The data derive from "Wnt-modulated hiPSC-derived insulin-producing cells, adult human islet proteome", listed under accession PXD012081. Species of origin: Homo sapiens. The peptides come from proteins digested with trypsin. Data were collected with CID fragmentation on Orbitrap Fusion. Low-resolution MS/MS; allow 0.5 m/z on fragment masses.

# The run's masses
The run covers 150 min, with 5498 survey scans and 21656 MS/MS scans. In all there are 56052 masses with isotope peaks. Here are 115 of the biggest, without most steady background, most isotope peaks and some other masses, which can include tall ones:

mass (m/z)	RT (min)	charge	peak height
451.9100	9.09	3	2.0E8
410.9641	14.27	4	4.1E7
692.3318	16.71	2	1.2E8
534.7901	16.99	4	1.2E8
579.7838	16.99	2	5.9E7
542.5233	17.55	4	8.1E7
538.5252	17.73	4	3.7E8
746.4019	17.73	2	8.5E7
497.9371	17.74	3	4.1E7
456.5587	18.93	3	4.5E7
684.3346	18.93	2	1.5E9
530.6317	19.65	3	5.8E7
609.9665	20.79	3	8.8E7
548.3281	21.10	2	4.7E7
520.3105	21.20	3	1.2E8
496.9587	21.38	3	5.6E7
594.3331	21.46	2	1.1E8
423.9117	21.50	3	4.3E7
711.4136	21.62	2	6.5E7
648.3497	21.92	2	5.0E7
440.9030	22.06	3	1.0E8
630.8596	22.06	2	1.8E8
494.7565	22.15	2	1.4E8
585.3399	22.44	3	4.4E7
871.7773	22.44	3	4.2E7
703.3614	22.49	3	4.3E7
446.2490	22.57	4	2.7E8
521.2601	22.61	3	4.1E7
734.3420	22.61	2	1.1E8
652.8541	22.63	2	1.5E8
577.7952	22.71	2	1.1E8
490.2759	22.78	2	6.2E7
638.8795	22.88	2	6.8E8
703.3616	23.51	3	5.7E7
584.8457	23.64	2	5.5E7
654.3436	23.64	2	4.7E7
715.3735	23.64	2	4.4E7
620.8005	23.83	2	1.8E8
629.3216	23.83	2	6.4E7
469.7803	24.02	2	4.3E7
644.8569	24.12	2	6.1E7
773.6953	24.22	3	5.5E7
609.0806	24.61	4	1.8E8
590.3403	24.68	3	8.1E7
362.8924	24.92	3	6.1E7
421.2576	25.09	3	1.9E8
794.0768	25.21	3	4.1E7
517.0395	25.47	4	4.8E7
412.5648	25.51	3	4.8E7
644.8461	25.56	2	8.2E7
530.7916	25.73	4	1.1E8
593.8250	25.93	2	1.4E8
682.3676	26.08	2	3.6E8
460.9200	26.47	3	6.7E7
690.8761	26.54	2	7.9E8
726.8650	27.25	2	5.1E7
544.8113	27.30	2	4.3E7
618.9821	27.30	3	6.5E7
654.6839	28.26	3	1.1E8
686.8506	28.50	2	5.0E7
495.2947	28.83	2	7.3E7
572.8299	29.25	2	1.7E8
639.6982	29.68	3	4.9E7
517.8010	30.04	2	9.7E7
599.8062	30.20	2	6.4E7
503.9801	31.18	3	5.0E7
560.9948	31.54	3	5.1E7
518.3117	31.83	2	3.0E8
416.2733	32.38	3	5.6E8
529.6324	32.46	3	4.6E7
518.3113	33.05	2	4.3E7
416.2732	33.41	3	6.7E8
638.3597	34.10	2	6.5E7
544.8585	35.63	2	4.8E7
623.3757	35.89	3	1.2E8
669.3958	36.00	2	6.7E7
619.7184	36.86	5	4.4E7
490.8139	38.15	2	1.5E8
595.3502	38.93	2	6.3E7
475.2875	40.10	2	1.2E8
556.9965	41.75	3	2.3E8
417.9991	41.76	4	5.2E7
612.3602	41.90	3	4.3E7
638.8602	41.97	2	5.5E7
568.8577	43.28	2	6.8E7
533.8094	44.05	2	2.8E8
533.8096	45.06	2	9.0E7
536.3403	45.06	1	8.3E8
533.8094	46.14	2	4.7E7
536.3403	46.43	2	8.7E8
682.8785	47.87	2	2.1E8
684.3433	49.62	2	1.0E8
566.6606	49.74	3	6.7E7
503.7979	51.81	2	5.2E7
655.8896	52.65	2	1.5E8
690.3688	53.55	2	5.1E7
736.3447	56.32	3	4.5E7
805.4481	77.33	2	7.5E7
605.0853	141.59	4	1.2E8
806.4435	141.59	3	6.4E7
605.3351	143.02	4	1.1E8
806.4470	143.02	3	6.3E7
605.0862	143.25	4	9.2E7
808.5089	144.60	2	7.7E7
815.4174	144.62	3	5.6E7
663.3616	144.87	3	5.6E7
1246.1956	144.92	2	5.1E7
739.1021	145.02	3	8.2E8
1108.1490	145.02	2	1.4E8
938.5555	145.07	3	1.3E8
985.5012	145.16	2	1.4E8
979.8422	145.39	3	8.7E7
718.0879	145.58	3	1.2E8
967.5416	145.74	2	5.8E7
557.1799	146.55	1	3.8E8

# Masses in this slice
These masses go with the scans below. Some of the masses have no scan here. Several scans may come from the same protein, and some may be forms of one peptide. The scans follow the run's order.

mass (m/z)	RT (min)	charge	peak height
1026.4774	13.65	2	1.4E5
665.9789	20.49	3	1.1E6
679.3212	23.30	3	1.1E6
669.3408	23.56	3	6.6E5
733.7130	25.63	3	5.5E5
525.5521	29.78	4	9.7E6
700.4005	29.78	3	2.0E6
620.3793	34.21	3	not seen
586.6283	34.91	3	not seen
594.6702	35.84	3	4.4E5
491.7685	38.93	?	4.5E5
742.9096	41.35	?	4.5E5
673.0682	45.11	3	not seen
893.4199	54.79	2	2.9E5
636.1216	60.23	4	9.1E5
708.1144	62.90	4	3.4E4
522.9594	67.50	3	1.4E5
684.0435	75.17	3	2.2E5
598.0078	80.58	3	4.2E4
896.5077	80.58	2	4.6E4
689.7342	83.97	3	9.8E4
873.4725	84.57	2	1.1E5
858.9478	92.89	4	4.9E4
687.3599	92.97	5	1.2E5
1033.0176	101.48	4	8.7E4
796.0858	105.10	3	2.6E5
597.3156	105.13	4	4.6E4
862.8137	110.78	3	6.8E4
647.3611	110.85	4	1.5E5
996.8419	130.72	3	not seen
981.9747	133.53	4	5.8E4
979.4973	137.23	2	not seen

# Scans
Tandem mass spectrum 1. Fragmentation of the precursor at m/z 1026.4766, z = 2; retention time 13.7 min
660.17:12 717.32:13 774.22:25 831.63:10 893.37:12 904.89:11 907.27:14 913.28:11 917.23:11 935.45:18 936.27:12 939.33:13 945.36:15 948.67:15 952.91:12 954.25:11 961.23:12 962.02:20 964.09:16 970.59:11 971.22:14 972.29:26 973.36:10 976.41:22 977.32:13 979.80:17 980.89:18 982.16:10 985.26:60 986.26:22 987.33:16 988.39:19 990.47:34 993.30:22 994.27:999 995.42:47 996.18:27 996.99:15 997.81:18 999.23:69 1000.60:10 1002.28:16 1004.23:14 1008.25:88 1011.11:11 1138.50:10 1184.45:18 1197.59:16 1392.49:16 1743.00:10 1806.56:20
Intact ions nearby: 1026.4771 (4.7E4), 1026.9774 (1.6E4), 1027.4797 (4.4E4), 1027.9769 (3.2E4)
Labelled peaks:
- 774.22: b8+
- 996.18: y9+
- 996.99: y9+ iso1
- 999.23: b11+
Potential peptides:
- (tmt)-TSGGGAGGPGAGGVM(ox)GC(cam)TEAR, probability 0.90
From: Growth arrest-specific protein 1 (GAS1, P54826)

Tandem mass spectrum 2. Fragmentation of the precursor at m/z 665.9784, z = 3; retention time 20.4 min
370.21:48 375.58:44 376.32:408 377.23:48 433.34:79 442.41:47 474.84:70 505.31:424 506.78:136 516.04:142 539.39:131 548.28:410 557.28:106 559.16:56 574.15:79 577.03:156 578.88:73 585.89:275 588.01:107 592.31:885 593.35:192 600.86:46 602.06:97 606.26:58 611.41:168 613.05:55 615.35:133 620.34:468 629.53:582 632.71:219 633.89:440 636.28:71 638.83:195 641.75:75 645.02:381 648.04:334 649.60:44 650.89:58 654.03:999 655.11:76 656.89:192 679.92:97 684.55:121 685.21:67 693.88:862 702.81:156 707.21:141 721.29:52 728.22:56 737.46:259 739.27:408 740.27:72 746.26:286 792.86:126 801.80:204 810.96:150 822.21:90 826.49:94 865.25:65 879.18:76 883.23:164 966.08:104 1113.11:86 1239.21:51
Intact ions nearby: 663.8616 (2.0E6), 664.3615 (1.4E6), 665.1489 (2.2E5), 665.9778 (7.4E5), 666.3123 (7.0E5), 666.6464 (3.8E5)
Labelled peaks:
- 370.21: y4++
- 376.32: y1+
- 377.23: y1+ iso1
- 442.41: y6++
- 474.84: b8-H2O++
- 505.31: y2+
- 506.78: y7-H2O++
- 516.04: y7++
- 548.28: b9-H2O++
- 557.28: b9++
- 559.16: y8++
- 578.88: y9-H2O++
- 585.89: b10++
- 588.01: y9++
- 592.31: y3+
- 593.35: y3+ iso1
- 620.34: b11-H2O++
- 629.53: b11++
- 636.28: y10-H2O++
- 645.02: y10++
- 693.88: b12-H2O++
- 702.81: b12++
- 707.21: b5+
- 721.29: y4-H2O+
- 737.46: b13-H2O++
- 739.27: y4+
- 740.27: y4+ iso1
- 746.26: b13++
- 801.80: b14-H2O++
- 810.96: b14++
- 822.21: b6+
- 826.49: y5+
- 879.18: b7+
- 883.23: y6+
Potential peptides:
- (tmt)-SSSSEDGSM(ox)GSFSEK(tmt), probability 0.99
From: ER membrane protein complex subunit 1 (EMC1, Q8N766)

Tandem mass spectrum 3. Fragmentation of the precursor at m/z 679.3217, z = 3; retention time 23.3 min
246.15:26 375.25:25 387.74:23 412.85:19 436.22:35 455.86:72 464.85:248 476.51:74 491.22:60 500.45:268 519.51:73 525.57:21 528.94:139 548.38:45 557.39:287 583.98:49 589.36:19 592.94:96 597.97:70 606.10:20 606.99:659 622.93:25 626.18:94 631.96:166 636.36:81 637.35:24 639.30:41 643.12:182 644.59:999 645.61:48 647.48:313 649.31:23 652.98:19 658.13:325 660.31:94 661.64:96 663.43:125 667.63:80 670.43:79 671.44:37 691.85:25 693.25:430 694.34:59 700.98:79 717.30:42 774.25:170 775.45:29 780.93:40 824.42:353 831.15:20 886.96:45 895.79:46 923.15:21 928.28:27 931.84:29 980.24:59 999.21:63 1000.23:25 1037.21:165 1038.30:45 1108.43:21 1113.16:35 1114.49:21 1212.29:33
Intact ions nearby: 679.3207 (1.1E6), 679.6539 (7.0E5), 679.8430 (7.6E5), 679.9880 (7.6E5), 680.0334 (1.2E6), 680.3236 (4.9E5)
Labelled peaks:
- 246.15: y2+
- 375.25: y3+
- 464.85: b10++
- 500.45: b11++
- 528.94: b12++
- 557.39: b13++
- 589.36: b5+
- 606.99: b14++
- 631.96: y13++
- 636.36: y5+
- 637.35: y5+ iso1
- 660.31: b6+ or y14++
- 663.43: b15-H2O++
- 693.25: y6+
- 694.34: y6+ iso1
- 700.98: b16++
- 717.30: b7+
- 774.25: b8+
- 780.93: b17++
- 824.42: y7+
- 980.24: y9+
- 1037.21: y10+
- 1038.30: y10+ iso1
- 1108.43: y11+
Potential peptides:
- (tmt)-TSGGGAGGPGAGGVMGC(cam)TEAR, probability 0.99
From: Growth arrest-specific protein 1 (GAS1, P54826)

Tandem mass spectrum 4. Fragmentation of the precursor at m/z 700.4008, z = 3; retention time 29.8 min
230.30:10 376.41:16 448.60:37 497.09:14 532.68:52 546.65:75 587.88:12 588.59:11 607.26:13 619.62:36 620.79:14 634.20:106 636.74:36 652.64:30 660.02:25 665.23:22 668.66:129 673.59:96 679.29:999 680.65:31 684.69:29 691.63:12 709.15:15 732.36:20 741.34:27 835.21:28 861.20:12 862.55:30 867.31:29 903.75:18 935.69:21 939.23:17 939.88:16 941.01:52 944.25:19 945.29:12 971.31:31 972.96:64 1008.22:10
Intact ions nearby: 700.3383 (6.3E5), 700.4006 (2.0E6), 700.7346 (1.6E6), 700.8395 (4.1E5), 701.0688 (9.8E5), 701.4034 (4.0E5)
Labelled peaks:
- 546.65: b6++
- 660.02: y9++
- 684.69: b8++
- 732.36: y4+
- 862.55: b11++
- 867.31: y11++
Potential peptides:
- (tmt)-HGK(tmt)NPVM(ox)ELNEK(tmt), probability 0.90
From: Interleukin enhancer-binding factor 3 (ILF3, Q12906)

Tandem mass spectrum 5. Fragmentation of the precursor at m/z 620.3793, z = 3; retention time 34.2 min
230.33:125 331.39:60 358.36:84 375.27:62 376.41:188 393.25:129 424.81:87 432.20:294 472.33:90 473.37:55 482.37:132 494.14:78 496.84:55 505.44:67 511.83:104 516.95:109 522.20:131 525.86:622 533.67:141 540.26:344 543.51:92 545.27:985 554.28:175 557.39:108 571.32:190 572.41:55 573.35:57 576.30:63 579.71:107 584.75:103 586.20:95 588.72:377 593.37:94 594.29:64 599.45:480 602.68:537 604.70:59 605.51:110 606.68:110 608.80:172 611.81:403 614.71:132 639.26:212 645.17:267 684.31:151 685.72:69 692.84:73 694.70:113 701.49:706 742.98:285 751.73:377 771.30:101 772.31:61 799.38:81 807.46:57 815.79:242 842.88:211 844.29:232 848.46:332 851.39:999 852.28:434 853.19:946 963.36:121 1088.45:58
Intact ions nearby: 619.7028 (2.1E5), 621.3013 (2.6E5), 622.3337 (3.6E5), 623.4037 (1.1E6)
Labelled peaks:
- 358.36: b1+ or y1-H2O+
- 376.41: y1+
- 472.33: b2+
- 505.44: y2+
- 545.27: y5++
- 554.28: b3-NH3+
- 571.32: b3+
- 572.41: b3+ iso1
- 588.72: y6++
- 614.71: prec-H2O+++
- 645.17: y7++
- 684.31: b4+
- 694.70: y8++
- 751.73: y9++
- 771.30: b5+
- 772.31: b5+ iso1
Potential peptides:
- (tmt)-QNVLSPEK(tmt)EK(tmt), probability 0.99
From: Peroxisomal ATPase PEX1 (PEX1, O43933)

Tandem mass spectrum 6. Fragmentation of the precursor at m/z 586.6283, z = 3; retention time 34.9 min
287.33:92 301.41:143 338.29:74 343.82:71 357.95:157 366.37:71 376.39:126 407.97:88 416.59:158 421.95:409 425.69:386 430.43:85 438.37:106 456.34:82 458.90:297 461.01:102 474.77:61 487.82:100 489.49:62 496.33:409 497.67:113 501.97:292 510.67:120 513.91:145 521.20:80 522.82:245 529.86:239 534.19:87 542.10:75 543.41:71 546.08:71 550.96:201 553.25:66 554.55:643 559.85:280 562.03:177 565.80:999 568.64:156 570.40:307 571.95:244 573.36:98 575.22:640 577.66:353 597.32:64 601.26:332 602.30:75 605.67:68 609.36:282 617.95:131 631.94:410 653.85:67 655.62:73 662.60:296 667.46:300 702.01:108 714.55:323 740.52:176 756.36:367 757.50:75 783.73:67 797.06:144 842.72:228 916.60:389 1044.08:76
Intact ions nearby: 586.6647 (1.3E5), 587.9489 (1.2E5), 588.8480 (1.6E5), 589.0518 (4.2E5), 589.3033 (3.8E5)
Labelled peaks:
- 301.41: b3++
- 338.29: y2+
- 357.95: b4++
- 421.95: b5++
- 438.37: b2+
- 458.90: y7++
- 496.33: y4+
- 501.97: b6++
- 522.82: y8++
- 573.36: a3+
- 575.22: b7++
- 601.26: b3+
- 602.30: b3+ iso1
- 609.36: y5+
- 631.94: b8++
- 667.46: b9++
- 702.01: b10-H2O++
- 714.55: b4+
- 756.36: y6+
- 757.50: y6+ iso1
- 842.72: b5+
- 916.60: y7+
Potential peptides:
- (tmt)-HAYLQC(cam)M(ox)LASYR, probability 0.99
From: Stalled ribosome sensor GCN1 (GCN1, Q92616)

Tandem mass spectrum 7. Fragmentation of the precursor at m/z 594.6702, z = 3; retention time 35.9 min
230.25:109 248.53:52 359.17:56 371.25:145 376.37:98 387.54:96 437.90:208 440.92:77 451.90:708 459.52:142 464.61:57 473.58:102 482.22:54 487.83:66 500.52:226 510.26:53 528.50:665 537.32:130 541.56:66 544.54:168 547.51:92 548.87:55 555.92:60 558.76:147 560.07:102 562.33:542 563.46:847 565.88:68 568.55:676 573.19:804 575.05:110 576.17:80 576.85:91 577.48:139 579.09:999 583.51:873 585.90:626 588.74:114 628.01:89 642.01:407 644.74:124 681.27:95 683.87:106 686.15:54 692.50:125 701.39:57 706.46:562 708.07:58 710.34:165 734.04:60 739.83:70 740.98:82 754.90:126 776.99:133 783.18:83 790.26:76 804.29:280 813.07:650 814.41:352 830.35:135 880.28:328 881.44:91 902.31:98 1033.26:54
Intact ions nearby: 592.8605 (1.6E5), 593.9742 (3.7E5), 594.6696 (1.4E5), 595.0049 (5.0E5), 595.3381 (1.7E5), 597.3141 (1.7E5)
Labelled peaks:
- 371.25: y3+
- 387.54: b2++
- 440.92: y8++
- 451.90: b3++
- 482.22: y4-H2O+
- 500.52: b4++ or y4+
- 548.87: b5++
- 568.55: b6-H2O++
- 577.48: b6++
- 588.74: prec-H2O+++
- 642.01: b7++
- 683.87: y10++
- 706.46: b8++
- 754.90: b9++
- 804.29: b10++
- 880.28: y8+
- 881.44: y8+ iso1
Potential peptides:
- (tmt)-WK(tmt)EPPGEEPVR, probability 0.99
From: Spindlin interactor and repressor of chromatin-binding protein (SPINDOC, Q9BUA3)

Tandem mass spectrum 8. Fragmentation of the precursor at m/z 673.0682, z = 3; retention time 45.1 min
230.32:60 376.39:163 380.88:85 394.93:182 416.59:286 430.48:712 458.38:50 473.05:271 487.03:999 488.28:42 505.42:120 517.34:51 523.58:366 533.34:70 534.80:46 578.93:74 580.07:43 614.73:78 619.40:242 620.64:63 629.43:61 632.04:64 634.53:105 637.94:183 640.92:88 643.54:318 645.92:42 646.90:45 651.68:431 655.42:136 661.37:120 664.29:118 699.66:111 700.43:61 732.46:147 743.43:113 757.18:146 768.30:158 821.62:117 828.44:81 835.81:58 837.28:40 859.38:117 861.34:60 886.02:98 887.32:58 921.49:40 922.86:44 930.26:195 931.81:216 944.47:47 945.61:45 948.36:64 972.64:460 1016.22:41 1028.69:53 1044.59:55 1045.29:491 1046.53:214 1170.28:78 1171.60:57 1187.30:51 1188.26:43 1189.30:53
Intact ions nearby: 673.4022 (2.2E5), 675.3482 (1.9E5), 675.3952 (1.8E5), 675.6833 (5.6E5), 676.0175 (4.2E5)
Labelled peaks:
- 376.39: y1+
- 394.93: b3++
- 430.48: b4++
- 487.03: b5++
- 505.42: y2+
- 523.58: y7++
- 578.93: b7++
- 619.40: y3+
- 634.53: b8-H2O++
- 643.54: b8++
- 732.46: y4+
- 757.18: b10++
- 821.62: b11++
- 859.38: b4+
- 861.34: y5+
- 948.36: y6+
- 972.64: b5+
- 1045.29: y7+
Potential peptides:
- (tmt)-K(tmt)NSAIPSELNEK(tmt), probability 0.99
From: Optineurin (OPTN, Q96CV9)

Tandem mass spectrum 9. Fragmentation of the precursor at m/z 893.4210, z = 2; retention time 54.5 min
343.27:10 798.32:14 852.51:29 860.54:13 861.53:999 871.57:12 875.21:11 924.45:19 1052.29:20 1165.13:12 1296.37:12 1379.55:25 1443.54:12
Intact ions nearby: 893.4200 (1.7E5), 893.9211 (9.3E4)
Labelled peaks:
- 343.27: b1+
- 1052.29: y9+
Potential peptides:
- (tmt)-LM(ox)MLQSC(cam)SGPTC(cam)R, probability 0.70
- (tmt)-LMM(ox)LQSC(cam)SGPTC(cam)R, probability 0.20
From: N-acetylglucosamine-6-sulfatase (GNS, P15586)

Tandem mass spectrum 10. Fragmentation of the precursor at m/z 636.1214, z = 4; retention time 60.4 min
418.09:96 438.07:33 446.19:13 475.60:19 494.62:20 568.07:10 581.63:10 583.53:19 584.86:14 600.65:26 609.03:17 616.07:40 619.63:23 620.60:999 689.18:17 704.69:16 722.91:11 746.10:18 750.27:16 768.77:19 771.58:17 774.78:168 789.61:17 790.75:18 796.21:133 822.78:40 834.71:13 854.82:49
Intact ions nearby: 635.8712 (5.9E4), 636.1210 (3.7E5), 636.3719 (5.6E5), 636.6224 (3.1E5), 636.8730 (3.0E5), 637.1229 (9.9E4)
Labelled peaks:
- 418.09: y3++
- 438.07: b4++
- 494.62: b5++
- 854.82: b11++
Potential peptides:
- (tmt)-SK(tmt)AELM(ox)EISEDK(tmt)TK(tmt), probability 0.90
From: Lupus La protein (SSB, P05455)

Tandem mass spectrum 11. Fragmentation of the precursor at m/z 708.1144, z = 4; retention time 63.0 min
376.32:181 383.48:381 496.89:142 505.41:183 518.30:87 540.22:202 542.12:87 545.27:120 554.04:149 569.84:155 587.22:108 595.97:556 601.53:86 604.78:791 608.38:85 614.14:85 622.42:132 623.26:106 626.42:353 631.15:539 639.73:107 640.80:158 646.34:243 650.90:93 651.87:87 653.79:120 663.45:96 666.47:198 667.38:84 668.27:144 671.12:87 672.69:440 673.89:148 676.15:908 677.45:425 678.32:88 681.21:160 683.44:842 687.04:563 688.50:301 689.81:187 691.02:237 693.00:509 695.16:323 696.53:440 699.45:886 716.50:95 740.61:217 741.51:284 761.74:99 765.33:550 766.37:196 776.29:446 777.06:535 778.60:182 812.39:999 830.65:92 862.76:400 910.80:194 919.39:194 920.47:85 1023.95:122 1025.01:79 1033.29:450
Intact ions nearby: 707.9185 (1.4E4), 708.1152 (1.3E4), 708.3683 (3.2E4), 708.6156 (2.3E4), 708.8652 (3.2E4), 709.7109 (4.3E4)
Labelled peaks: none
Potential peptides: unknown

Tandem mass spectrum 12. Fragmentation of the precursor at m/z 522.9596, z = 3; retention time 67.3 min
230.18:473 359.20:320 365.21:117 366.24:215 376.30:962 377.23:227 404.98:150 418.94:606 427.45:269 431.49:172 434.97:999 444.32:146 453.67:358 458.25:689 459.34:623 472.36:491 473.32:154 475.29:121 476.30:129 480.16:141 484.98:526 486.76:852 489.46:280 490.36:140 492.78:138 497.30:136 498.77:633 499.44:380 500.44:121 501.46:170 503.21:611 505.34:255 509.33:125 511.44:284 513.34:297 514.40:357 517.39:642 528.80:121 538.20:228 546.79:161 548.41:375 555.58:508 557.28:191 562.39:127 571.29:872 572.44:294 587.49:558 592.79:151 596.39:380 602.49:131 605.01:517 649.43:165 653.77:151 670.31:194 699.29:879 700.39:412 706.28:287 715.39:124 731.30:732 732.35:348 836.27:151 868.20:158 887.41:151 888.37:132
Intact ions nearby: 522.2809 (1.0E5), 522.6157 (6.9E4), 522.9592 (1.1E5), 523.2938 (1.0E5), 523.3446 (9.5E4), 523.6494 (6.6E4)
Labelled peaks:
- 359.20: y3+
- 366.24: y6++
- 418.94: b5++
- 434.97: y7++
- 458.25: b2+
- 472.36: y4+
- 473.32: y4+ iso1
- 498.77: y8++ or b6++
- 548.41: b7++
- 555.58: y9++
- 571.29: y5+ or b3+
- 605.01: b8++
- 653.77: b9++
- 699.29: b4+
- 700.39: b4+ iso1
- 731.30: y6+
- 732.35: y6+ iso1
Potential peptides:
- (tmt)-LDLQHC(cam)VLPSR, probability 0.99
From: Fanconi anemia group D2 protein (FANCD2, Q9BXW9)

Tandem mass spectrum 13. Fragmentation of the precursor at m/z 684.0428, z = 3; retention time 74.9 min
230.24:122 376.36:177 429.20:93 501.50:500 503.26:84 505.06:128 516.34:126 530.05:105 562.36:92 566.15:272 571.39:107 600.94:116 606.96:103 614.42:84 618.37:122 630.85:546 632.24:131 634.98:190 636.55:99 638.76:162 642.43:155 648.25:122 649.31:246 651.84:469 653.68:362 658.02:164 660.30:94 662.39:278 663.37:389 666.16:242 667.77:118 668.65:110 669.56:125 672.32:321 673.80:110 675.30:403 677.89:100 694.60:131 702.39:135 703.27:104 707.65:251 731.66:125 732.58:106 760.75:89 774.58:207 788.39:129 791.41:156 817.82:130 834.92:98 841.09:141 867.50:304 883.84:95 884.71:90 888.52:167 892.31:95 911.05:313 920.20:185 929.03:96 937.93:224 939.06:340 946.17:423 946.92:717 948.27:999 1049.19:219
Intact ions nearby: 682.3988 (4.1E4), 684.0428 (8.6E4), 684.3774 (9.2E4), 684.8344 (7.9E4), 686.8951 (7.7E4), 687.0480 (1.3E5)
Labelled peaks:
- 501.50: y7++
- 503.26: b2+
- 630.85: y9++
- 663.37: b3+
- 675.30: b9++
- 694.60: y10++
- 702.39: y4+
- 774.58: y11++
- 791.41: b4+
- 867.50: y12++
- 888.52: y6+
- 920.20: b5+
- 1049.19: b6+
Potential peptides:
- (tmt)-SWC(cam)QEELSVAVK(tmt)R, probability 0.99
From: Stalled ribosome sensor GCN1 (GCN1, Q92616)

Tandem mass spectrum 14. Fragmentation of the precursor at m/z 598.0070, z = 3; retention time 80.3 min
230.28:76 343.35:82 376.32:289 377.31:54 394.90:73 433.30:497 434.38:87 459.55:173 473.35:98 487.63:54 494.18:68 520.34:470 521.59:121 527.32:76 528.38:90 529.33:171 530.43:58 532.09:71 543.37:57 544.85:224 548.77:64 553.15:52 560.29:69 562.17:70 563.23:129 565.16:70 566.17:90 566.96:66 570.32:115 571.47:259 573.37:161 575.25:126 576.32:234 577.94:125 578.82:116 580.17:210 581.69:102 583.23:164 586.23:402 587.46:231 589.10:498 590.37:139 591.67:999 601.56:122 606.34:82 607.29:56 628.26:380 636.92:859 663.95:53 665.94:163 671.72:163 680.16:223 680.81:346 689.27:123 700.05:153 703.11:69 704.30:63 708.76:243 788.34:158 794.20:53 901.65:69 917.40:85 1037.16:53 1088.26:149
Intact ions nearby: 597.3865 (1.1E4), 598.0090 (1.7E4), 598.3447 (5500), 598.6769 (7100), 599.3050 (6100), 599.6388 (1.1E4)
Labelled peaks:
- 376.32: y1+
- 377.31: y1+ iso1
- 433.30: y2+
- 434.38: y2+ iso1
- 459.55: b6++
- 520.34: y3+
- 529.33: b3+
- 530.43: b3+ iso1
- 543.37: y9-H2O++
- 544.85: b8++
- 573.37: y4-H2O+
- 601.56: b9++
- 636.92: b10++
- 680.81: b11++
- 689.27: b4+ or y11++
- 700.05: b12-H2O++
- 708.76: b12++
- 788.34: b5+
- 917.40: b6+
Potential peptides:
- (tmt)-SVIC(cam)VEGNIASGK(tmt), probability 0.99
From: Thymidine kinase 2, mitochondrial (TK2, O00142)

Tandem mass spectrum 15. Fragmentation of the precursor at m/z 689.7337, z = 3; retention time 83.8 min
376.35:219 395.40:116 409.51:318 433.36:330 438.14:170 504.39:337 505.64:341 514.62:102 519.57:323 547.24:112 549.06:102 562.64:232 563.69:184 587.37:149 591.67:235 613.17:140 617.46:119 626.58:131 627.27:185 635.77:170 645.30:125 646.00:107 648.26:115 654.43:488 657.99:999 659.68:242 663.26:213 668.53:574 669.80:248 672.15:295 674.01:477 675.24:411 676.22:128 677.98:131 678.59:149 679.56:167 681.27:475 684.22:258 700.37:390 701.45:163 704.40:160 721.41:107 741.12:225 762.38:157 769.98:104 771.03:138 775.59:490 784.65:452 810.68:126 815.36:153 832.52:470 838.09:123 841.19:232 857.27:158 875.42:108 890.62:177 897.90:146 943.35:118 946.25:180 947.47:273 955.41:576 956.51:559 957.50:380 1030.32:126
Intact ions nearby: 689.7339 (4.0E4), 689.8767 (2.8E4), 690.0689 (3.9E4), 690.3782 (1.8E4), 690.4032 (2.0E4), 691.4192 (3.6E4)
Labelled peaks:
- 409.51: b3++
- 519.57: b5++
- 587.37: y5+ or b1+
- 591.67: b7++
- 700.37: y6+
- 701.45: y6+ iso1
- 741.12: y14++ or b10++
- 784.65: b11++
- 815.36: y7+
- 841.19: b12++
Potential peptides:
- (tmt)-K(tmt)TEGYSGADISIIVR, probability 0.99
From: Vacuolar protein sorting-associated protein 4A (VPS4A, Q9UN37)

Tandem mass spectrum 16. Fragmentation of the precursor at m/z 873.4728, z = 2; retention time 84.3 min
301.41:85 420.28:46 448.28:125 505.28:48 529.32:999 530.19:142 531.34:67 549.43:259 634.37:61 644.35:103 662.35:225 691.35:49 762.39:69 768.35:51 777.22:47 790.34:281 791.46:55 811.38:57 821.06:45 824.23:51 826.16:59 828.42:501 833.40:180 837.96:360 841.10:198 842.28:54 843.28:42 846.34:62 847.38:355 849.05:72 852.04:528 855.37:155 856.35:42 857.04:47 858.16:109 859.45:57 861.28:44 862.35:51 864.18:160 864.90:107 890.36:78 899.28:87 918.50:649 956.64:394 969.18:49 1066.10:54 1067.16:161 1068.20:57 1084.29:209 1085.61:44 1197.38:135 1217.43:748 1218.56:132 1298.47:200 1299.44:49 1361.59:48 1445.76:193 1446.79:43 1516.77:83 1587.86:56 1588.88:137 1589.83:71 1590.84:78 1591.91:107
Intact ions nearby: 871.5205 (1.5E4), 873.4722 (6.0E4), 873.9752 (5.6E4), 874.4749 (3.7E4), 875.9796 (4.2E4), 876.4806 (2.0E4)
Labelled peaks:
- 301.41: b1+
- 420.28: a2+
- 448.28: b2+
- 529.32: y5+
- 530.19: y5+ iso1
- 549.43: b3+
- 634.37: a4+
- 644.35: y6+ or b4-H2O+
- 662.35: b4+
- 762.39: a5+
- 790.34: b5+
- 791.46: b5+ iso1
- 811.38: y8-NH3+
- 828.42: y8+
- 847.38: b6+
- 864.18: prec-H2O++
- 899.28: y9+
- 918.50: b7+
- 956.64: y10+
- 1084.29: y11+
- 1085.61: b9-NH3+
- 1197.38: y12+
- 1217.43: b10+
- 1218.56: b10+ iso1
- 1298.47: y13+
- 1299.44: y13+ iso1
- 1361.59: b12+
- 1445.76: y14+
- 1446.79: y14+ iso1
Potential peptides:
- (tmt)-AFTIQGAPSDSGPLR, probability 0.99
From: Amphiphysin (AMPH, P49418)

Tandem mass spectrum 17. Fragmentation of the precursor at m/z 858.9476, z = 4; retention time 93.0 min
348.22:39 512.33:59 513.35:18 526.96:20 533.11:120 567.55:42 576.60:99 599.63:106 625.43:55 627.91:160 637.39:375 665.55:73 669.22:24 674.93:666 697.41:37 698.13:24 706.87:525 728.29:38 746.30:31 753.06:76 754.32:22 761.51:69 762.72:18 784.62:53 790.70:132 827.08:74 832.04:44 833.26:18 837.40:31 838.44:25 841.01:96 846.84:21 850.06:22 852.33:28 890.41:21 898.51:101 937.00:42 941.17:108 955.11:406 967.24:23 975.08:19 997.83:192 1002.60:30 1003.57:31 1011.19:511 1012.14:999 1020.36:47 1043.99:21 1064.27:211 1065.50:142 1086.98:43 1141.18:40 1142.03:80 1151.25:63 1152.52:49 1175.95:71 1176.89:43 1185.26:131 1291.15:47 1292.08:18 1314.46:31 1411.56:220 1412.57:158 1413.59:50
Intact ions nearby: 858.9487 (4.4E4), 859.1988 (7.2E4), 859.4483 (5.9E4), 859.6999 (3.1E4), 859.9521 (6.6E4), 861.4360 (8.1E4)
Labelled peaks:
- 533.11: y9++
- 576.60: y10++
- 627.91: y16+++
- 637.39: b14+++
- 674.93: b15+++
- 706.87: b16+++
- 753.06: y6+
- 790.70: b18+++
- 841.01: b12++
- 852.33: y7+
- 898.51: b13++
- 941.17: y24+++ or y16++
- 955.11: b14++
- 967.24: y8+
- 1011.19: b15++
- 1064.27: y9+
- 1142.03: b17++
- 1151.25: y10+
- 1185.26: b18++
- 1291.15: b20++
- 1314.46: y11+
- 1411.56: y12+
- 1412.57: y12+ iso1
Potential peptides:
- (tmt)-RPEIPTEQSREENLIPYSPDVQIHAER, probability 0.99
From: ER membrane protein complex subunit 1 (EMC1, Q8N766)

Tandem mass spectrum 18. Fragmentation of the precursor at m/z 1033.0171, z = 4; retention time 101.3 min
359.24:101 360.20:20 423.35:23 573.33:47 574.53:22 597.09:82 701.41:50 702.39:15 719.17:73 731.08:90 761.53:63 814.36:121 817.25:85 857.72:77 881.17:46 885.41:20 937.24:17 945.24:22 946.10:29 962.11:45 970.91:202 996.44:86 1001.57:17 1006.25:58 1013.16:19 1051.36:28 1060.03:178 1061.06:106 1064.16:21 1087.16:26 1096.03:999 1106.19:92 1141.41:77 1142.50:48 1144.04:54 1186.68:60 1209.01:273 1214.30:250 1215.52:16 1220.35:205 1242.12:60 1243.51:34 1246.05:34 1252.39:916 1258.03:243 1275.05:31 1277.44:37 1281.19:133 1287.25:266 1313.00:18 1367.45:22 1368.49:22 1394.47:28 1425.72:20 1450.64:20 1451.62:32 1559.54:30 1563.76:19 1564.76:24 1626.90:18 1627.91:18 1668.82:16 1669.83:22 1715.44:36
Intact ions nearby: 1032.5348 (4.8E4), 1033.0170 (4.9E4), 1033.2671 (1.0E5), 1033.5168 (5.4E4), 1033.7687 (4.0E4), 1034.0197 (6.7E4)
Labelled peaks:
- 359.24: y3+ or b1+
- 423.35: b3++
- 573.33: y5+
- 574.53: y5+ iso1
- 597.09: b6++
- 701.41: y6+
- 702.39: y6+ iso1
- 719.17: b8++
- 814.36: y7+
- 817.25: b10++
- 857.72: y16++
- 881.17: b11++
- 970.91: y18++
- 996.44: b13++ or y9-NH3+
- 1006.25: y19++
- 1060.03: b14++
- 1096.03: b15++
- 1144.04: b16++
- 1209.01: b17++
- 1252.39: b18++
- 1258.03: y32+++
- 1450.64: b22++
- 1626.90: y15+
- 1627.91: y15+ iso1
Potential peptides:
- (tmt)-EK(tmt)EPSYPM(ox)PVQETQAPESPGENSEQALQTLSPR, probability 0.99
From: Mitochondrial antiviral-signaling protein (MAVS, Q7Z434)

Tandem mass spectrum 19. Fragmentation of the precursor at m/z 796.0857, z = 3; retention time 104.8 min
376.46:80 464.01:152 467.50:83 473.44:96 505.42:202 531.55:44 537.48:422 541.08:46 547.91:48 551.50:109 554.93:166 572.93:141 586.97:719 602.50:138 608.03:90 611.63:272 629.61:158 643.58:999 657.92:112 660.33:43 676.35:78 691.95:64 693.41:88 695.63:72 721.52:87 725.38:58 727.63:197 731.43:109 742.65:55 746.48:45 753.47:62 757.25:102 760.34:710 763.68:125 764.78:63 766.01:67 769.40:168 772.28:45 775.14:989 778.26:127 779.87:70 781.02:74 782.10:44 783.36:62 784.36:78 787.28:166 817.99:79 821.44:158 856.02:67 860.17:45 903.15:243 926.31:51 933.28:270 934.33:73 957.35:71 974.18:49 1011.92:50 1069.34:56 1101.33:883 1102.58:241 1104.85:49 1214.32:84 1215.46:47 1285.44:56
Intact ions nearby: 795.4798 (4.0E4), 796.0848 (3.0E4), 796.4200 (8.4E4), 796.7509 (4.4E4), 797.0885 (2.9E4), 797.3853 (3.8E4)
Labelled peaks:
- 464.01: b6++
- 505.42: y2+
- 537.48: b7++
- 551.50: y8++
- 586.97: b8++
- 608.03: y9++ or y14-H2O+++
- 643.58: b9++
- 676.35: b4+
- 691.95: b10++
- 727.63: b11++
- 856.02: y13++
- 926.31: b6+
- 933.28: y6+
- 934.33: y6+ iso1
- 1101.33: y8+
- 1214.32: y9+
- 1215.46: y9+ iso1
- 1285.44: b9+
Potential peptides:
- (tmt)-GLM(ox)ELHM(ox)VLPAPDTDEK(tmt), probability 0.99
From: Stalled ribosome sensor GCN1 (GCN1, Q92616)

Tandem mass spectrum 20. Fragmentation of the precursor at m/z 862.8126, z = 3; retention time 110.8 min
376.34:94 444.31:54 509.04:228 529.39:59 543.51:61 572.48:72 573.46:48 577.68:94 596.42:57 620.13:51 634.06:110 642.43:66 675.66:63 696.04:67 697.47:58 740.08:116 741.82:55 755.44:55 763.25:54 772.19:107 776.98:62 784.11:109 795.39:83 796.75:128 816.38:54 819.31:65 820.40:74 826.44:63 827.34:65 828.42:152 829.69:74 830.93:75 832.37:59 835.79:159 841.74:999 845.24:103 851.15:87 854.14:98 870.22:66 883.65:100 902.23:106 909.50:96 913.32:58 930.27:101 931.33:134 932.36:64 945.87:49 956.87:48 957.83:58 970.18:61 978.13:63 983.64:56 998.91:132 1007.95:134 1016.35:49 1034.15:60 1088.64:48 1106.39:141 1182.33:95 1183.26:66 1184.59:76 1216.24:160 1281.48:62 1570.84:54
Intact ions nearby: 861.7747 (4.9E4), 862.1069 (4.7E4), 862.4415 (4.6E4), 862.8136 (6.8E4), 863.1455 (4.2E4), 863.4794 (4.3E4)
Labelled peaks:
- 376.34: y1+
- 509.04: b5++ or b9-H2O+++
- 577.68: b6++
- 596.42: y3+
- 634.06: b7++
- 697.47: y4+
- 772.19: b9++
- 784.11: y5+
- 828.42: b10++
- 902.23: b11++
- 913.32: y6-H2O+
- 931.33: y6+
- 932.36: y6+ iso1
- 1016.35: b5+
- 1106.39: b15++
- 1570.84: y11+
Potential peptides:
- (tmt)-NVTK(tmt)DHIM(ox)EIFSTYGK(tmt), probability 0.99
From: RNA-binding protein with serine-rich domain 1 (RNPS1, Q15287)

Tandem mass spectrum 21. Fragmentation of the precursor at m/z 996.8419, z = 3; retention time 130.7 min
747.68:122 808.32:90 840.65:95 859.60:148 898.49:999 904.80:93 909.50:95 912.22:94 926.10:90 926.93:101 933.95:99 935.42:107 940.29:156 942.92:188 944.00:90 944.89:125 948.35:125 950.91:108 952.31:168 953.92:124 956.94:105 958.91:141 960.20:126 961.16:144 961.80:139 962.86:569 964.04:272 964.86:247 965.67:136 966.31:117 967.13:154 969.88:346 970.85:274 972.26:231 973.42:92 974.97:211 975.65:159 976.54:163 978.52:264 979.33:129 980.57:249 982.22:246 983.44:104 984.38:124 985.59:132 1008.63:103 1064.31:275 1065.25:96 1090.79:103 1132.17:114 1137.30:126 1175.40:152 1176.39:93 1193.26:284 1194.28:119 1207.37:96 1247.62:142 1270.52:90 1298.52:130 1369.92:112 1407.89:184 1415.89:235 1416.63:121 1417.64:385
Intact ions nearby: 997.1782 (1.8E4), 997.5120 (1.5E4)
Labelled peaks:
- 747.68: y9++ or b8++
- 840.65: b9++
- 898.49: b10++
- 962.86: b11++
- 967.13: y5+
- 1064.31: y6+
- 1065.25: y6+ iso1
- 1090.79: y13++
- 1137.30: b7+
- 1193.26: y7+
- 1194.28: y7+ iso1
Potential peptides:
- (tmt)-YTWQAEEK(tmt)WDEPWYNQK(tmt), probability 0.98
From: Phospholipid-transporting ATPase IF (ATP11B, Q9Y2G3)

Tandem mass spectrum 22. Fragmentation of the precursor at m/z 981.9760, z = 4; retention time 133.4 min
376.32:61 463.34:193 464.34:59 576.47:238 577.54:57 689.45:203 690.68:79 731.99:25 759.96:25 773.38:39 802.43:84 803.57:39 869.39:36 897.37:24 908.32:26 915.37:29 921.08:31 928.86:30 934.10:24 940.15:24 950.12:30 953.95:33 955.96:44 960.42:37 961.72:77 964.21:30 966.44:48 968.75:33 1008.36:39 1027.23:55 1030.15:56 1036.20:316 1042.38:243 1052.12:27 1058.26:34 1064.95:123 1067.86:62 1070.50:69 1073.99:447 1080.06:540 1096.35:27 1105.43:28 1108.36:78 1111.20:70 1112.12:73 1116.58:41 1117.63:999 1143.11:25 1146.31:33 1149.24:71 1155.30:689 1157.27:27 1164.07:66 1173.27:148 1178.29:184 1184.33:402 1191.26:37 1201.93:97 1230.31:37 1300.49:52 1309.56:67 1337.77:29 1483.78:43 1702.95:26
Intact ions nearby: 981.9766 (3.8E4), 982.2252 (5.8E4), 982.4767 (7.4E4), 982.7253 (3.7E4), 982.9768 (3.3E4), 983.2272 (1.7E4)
Labelled peaks:
- 376.32: y1+
- 463.34: y2+
- 464.34: y2+ iso1
- 576.47: y3+
- 577.54: y3+ iso1
- 689.45: y4+
- 759.96: b10++
- 802.43: y5+
- 803.57: y5+ iso1
- 897.37: b12++
- 953.95: b13++
- 1042.38: b6-H2O+
- 1116.58: b16++
- 1117.63: b29+++
- 1155.30: b30+++
- 1173.27: b17++
- 1178.29: b31-H2O+++ or b31-NH3+++
- 1184.33: b31+++
- 1201.93: b18++
- 1230.31: b19++
- 1337.77: b22++
Potential peptides:
- (tmt)-EC(cam)EHC(cam)DC(cam)LQGFQLTHSLGGGTGSGM(ox)GTLLISK(tmt), probability 0.99
From: Tubulin beta-6 chain (TUBB6, Q9BUF5)

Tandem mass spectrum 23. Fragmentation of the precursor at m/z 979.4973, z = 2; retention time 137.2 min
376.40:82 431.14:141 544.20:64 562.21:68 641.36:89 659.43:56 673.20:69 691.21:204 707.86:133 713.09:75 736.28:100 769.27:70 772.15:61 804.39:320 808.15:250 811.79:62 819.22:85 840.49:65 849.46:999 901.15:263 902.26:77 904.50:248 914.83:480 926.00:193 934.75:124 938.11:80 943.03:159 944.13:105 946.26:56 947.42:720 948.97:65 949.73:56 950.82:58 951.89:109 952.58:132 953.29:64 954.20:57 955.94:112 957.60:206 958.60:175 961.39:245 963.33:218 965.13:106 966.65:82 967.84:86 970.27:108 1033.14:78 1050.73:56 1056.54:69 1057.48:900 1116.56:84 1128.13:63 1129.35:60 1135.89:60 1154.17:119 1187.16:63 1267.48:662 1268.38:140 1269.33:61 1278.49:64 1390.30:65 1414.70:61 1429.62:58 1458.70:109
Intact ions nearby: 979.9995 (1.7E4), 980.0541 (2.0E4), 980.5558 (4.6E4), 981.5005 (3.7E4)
Labelled peaks:
- 544.20: b5+
- 673.20: b6-H2O+
- 691.21: b6+
- 707.86: y11++
- 804.39: y5+
- 849.46: y14++
- 901.15: b8+
- 902.26: b8+ iso1
- 914.83: y15++
- 1057.48: y8+
- 1154.17: b11+
- 1267.48: y10+
- 1268.38: y10+ iso1
- 1414.70: y11+
Potential peptides:
- (ac)-SMPDAM(ox)PLPGVGEELK(tmt), probability 0.90
From: S-adenosylhomocysteine hydrolase-like protein 1 (AHCYL1, O43865)

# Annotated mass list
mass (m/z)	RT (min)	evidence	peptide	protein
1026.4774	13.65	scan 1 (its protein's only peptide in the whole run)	(tmt)-TSGGGAGGPGAGGVM(ox)GC(cam)TEAR	GAS1 (rests on one peptide)
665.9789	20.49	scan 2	(tmt)-SSSSEDGSM(ox)GSFSEK(tmt)	EMC1
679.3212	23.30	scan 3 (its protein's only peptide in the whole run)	(tmt)-TSGGGAGGPGAGGVMGC(cam)TEAR	GAS1 (rests on one peptide)
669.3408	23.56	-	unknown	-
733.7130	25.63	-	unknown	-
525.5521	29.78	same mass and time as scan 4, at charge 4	(tmt)-HGK(tmt)NPVM(ox)ELNEK(tmt)	ILF3
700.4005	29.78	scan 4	(tmt)-HGK(tmt)NPVM(ox)ELNEK(tmt)	ILF3
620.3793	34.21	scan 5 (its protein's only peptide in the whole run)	(tmt)-QNVLSPEK(tmt)EK(tmt)	PEX1 (rests on one peptide)
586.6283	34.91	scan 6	(tmt)-HAYLQC(cam)M(ox)LASYR	GCN1
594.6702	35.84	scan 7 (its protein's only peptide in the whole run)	(tmt)-WK(tmt)EPPGEEPVR	SPINDOC (rests on one peptide)
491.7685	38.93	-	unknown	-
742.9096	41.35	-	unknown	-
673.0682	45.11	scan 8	(tmt)-K(tmt)NSAIPSELNEK(tmt)	OPTN
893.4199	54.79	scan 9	(tmt)-LM(ox)MLQSC(cam)SGPTC(cam)R (site uncertain)	GNS
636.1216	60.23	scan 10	(tmt)-SK(tmt)AELM(ox)EISEDK(tmt)TK(tmt)	SSB
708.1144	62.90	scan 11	unknown	-
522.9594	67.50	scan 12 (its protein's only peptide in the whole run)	(tmt)-LDLQHC(cam)VLPSR	FANCD2 (rests on one peptide)
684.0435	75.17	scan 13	(tmt)-SWC(cam)QEELSVAVK(tmt)R	GCN1
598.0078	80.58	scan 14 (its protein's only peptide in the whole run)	(tmt)-SVIC(cam)VEGNIASGK(tmt)	TK2 (rests on one peptide)
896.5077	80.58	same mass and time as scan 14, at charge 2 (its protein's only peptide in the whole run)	(tmt)-SVIC(cam)VEGNIASGK(tmt)	TK2 (rests on one peptide)
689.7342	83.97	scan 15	(tmt)-K(tmt)TEGYSGADISIIVR	VPS4A
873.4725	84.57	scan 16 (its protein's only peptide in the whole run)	(tmt)-AFTIQGAPSDSGPLR	AMPH (rests on one peptide)
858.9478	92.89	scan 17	(tmt)-RPEIPTEQSREENLIPYSPDVQIHAER	EMC1
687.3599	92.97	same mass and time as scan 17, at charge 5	(tmt)-RPEIPTEQSREENLIPYSPDVQIHAER	EMC1
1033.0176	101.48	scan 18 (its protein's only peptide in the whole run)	(tmt)-EK(tmt)EPSYPM(ox)PVQETQAPESPGENSEQALQTLSPR	MAVS (rests on one peptide)
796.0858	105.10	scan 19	(tmt)-GLM(ox)ELHM(ox)VLPAPDTDEK(tmt)	GCN1
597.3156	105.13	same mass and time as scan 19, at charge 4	(tmt)-GLM(ox)ELHM(ox)VLPAPDTDEK(tmt)	GCN1
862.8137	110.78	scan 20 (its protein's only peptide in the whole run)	(tmt)-NVTK(tmt)DHIM(ox)EIFSTYGK(tmt)	RNPS1 (rests on one peptide)
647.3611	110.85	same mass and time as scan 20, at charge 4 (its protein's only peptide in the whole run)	(tmt)-NVTK(tmt)DHIM(ox)EIFSTYGK(tmt)	RNPS1 (rests on one peptide)
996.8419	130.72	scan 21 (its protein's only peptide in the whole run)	(tmt)-YTWQAEEK(tmt)WDEPWYNQK(tmt)	ATP11B (rests on one peptide)
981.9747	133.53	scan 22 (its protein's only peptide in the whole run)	(tmt)-EC(cam)EHC(cam)DC(cam)LQGFQLTHSLGGGTGSGM(ox)GTLLISK(tmt)	TUBB6 (rests on one peptide)
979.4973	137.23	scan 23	(ac)-SMPDAM(ox)PLPGVGEELK(tmt)	AHCYL1

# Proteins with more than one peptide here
- Scans 2 and 17: 2 peptides of ER membrane protein complex subunit 1 (EMC1, Q8N766). These scans cover residues 345-359 and 882-908 of its 993 residues.
- Scans 6, 13 and 19: 3 peptides of Stalled ribosome sensor GCN1 (GCN1, Q92616). These scans cover residues 444-455, 937-949 and 1105-1121 of its 2671 residues.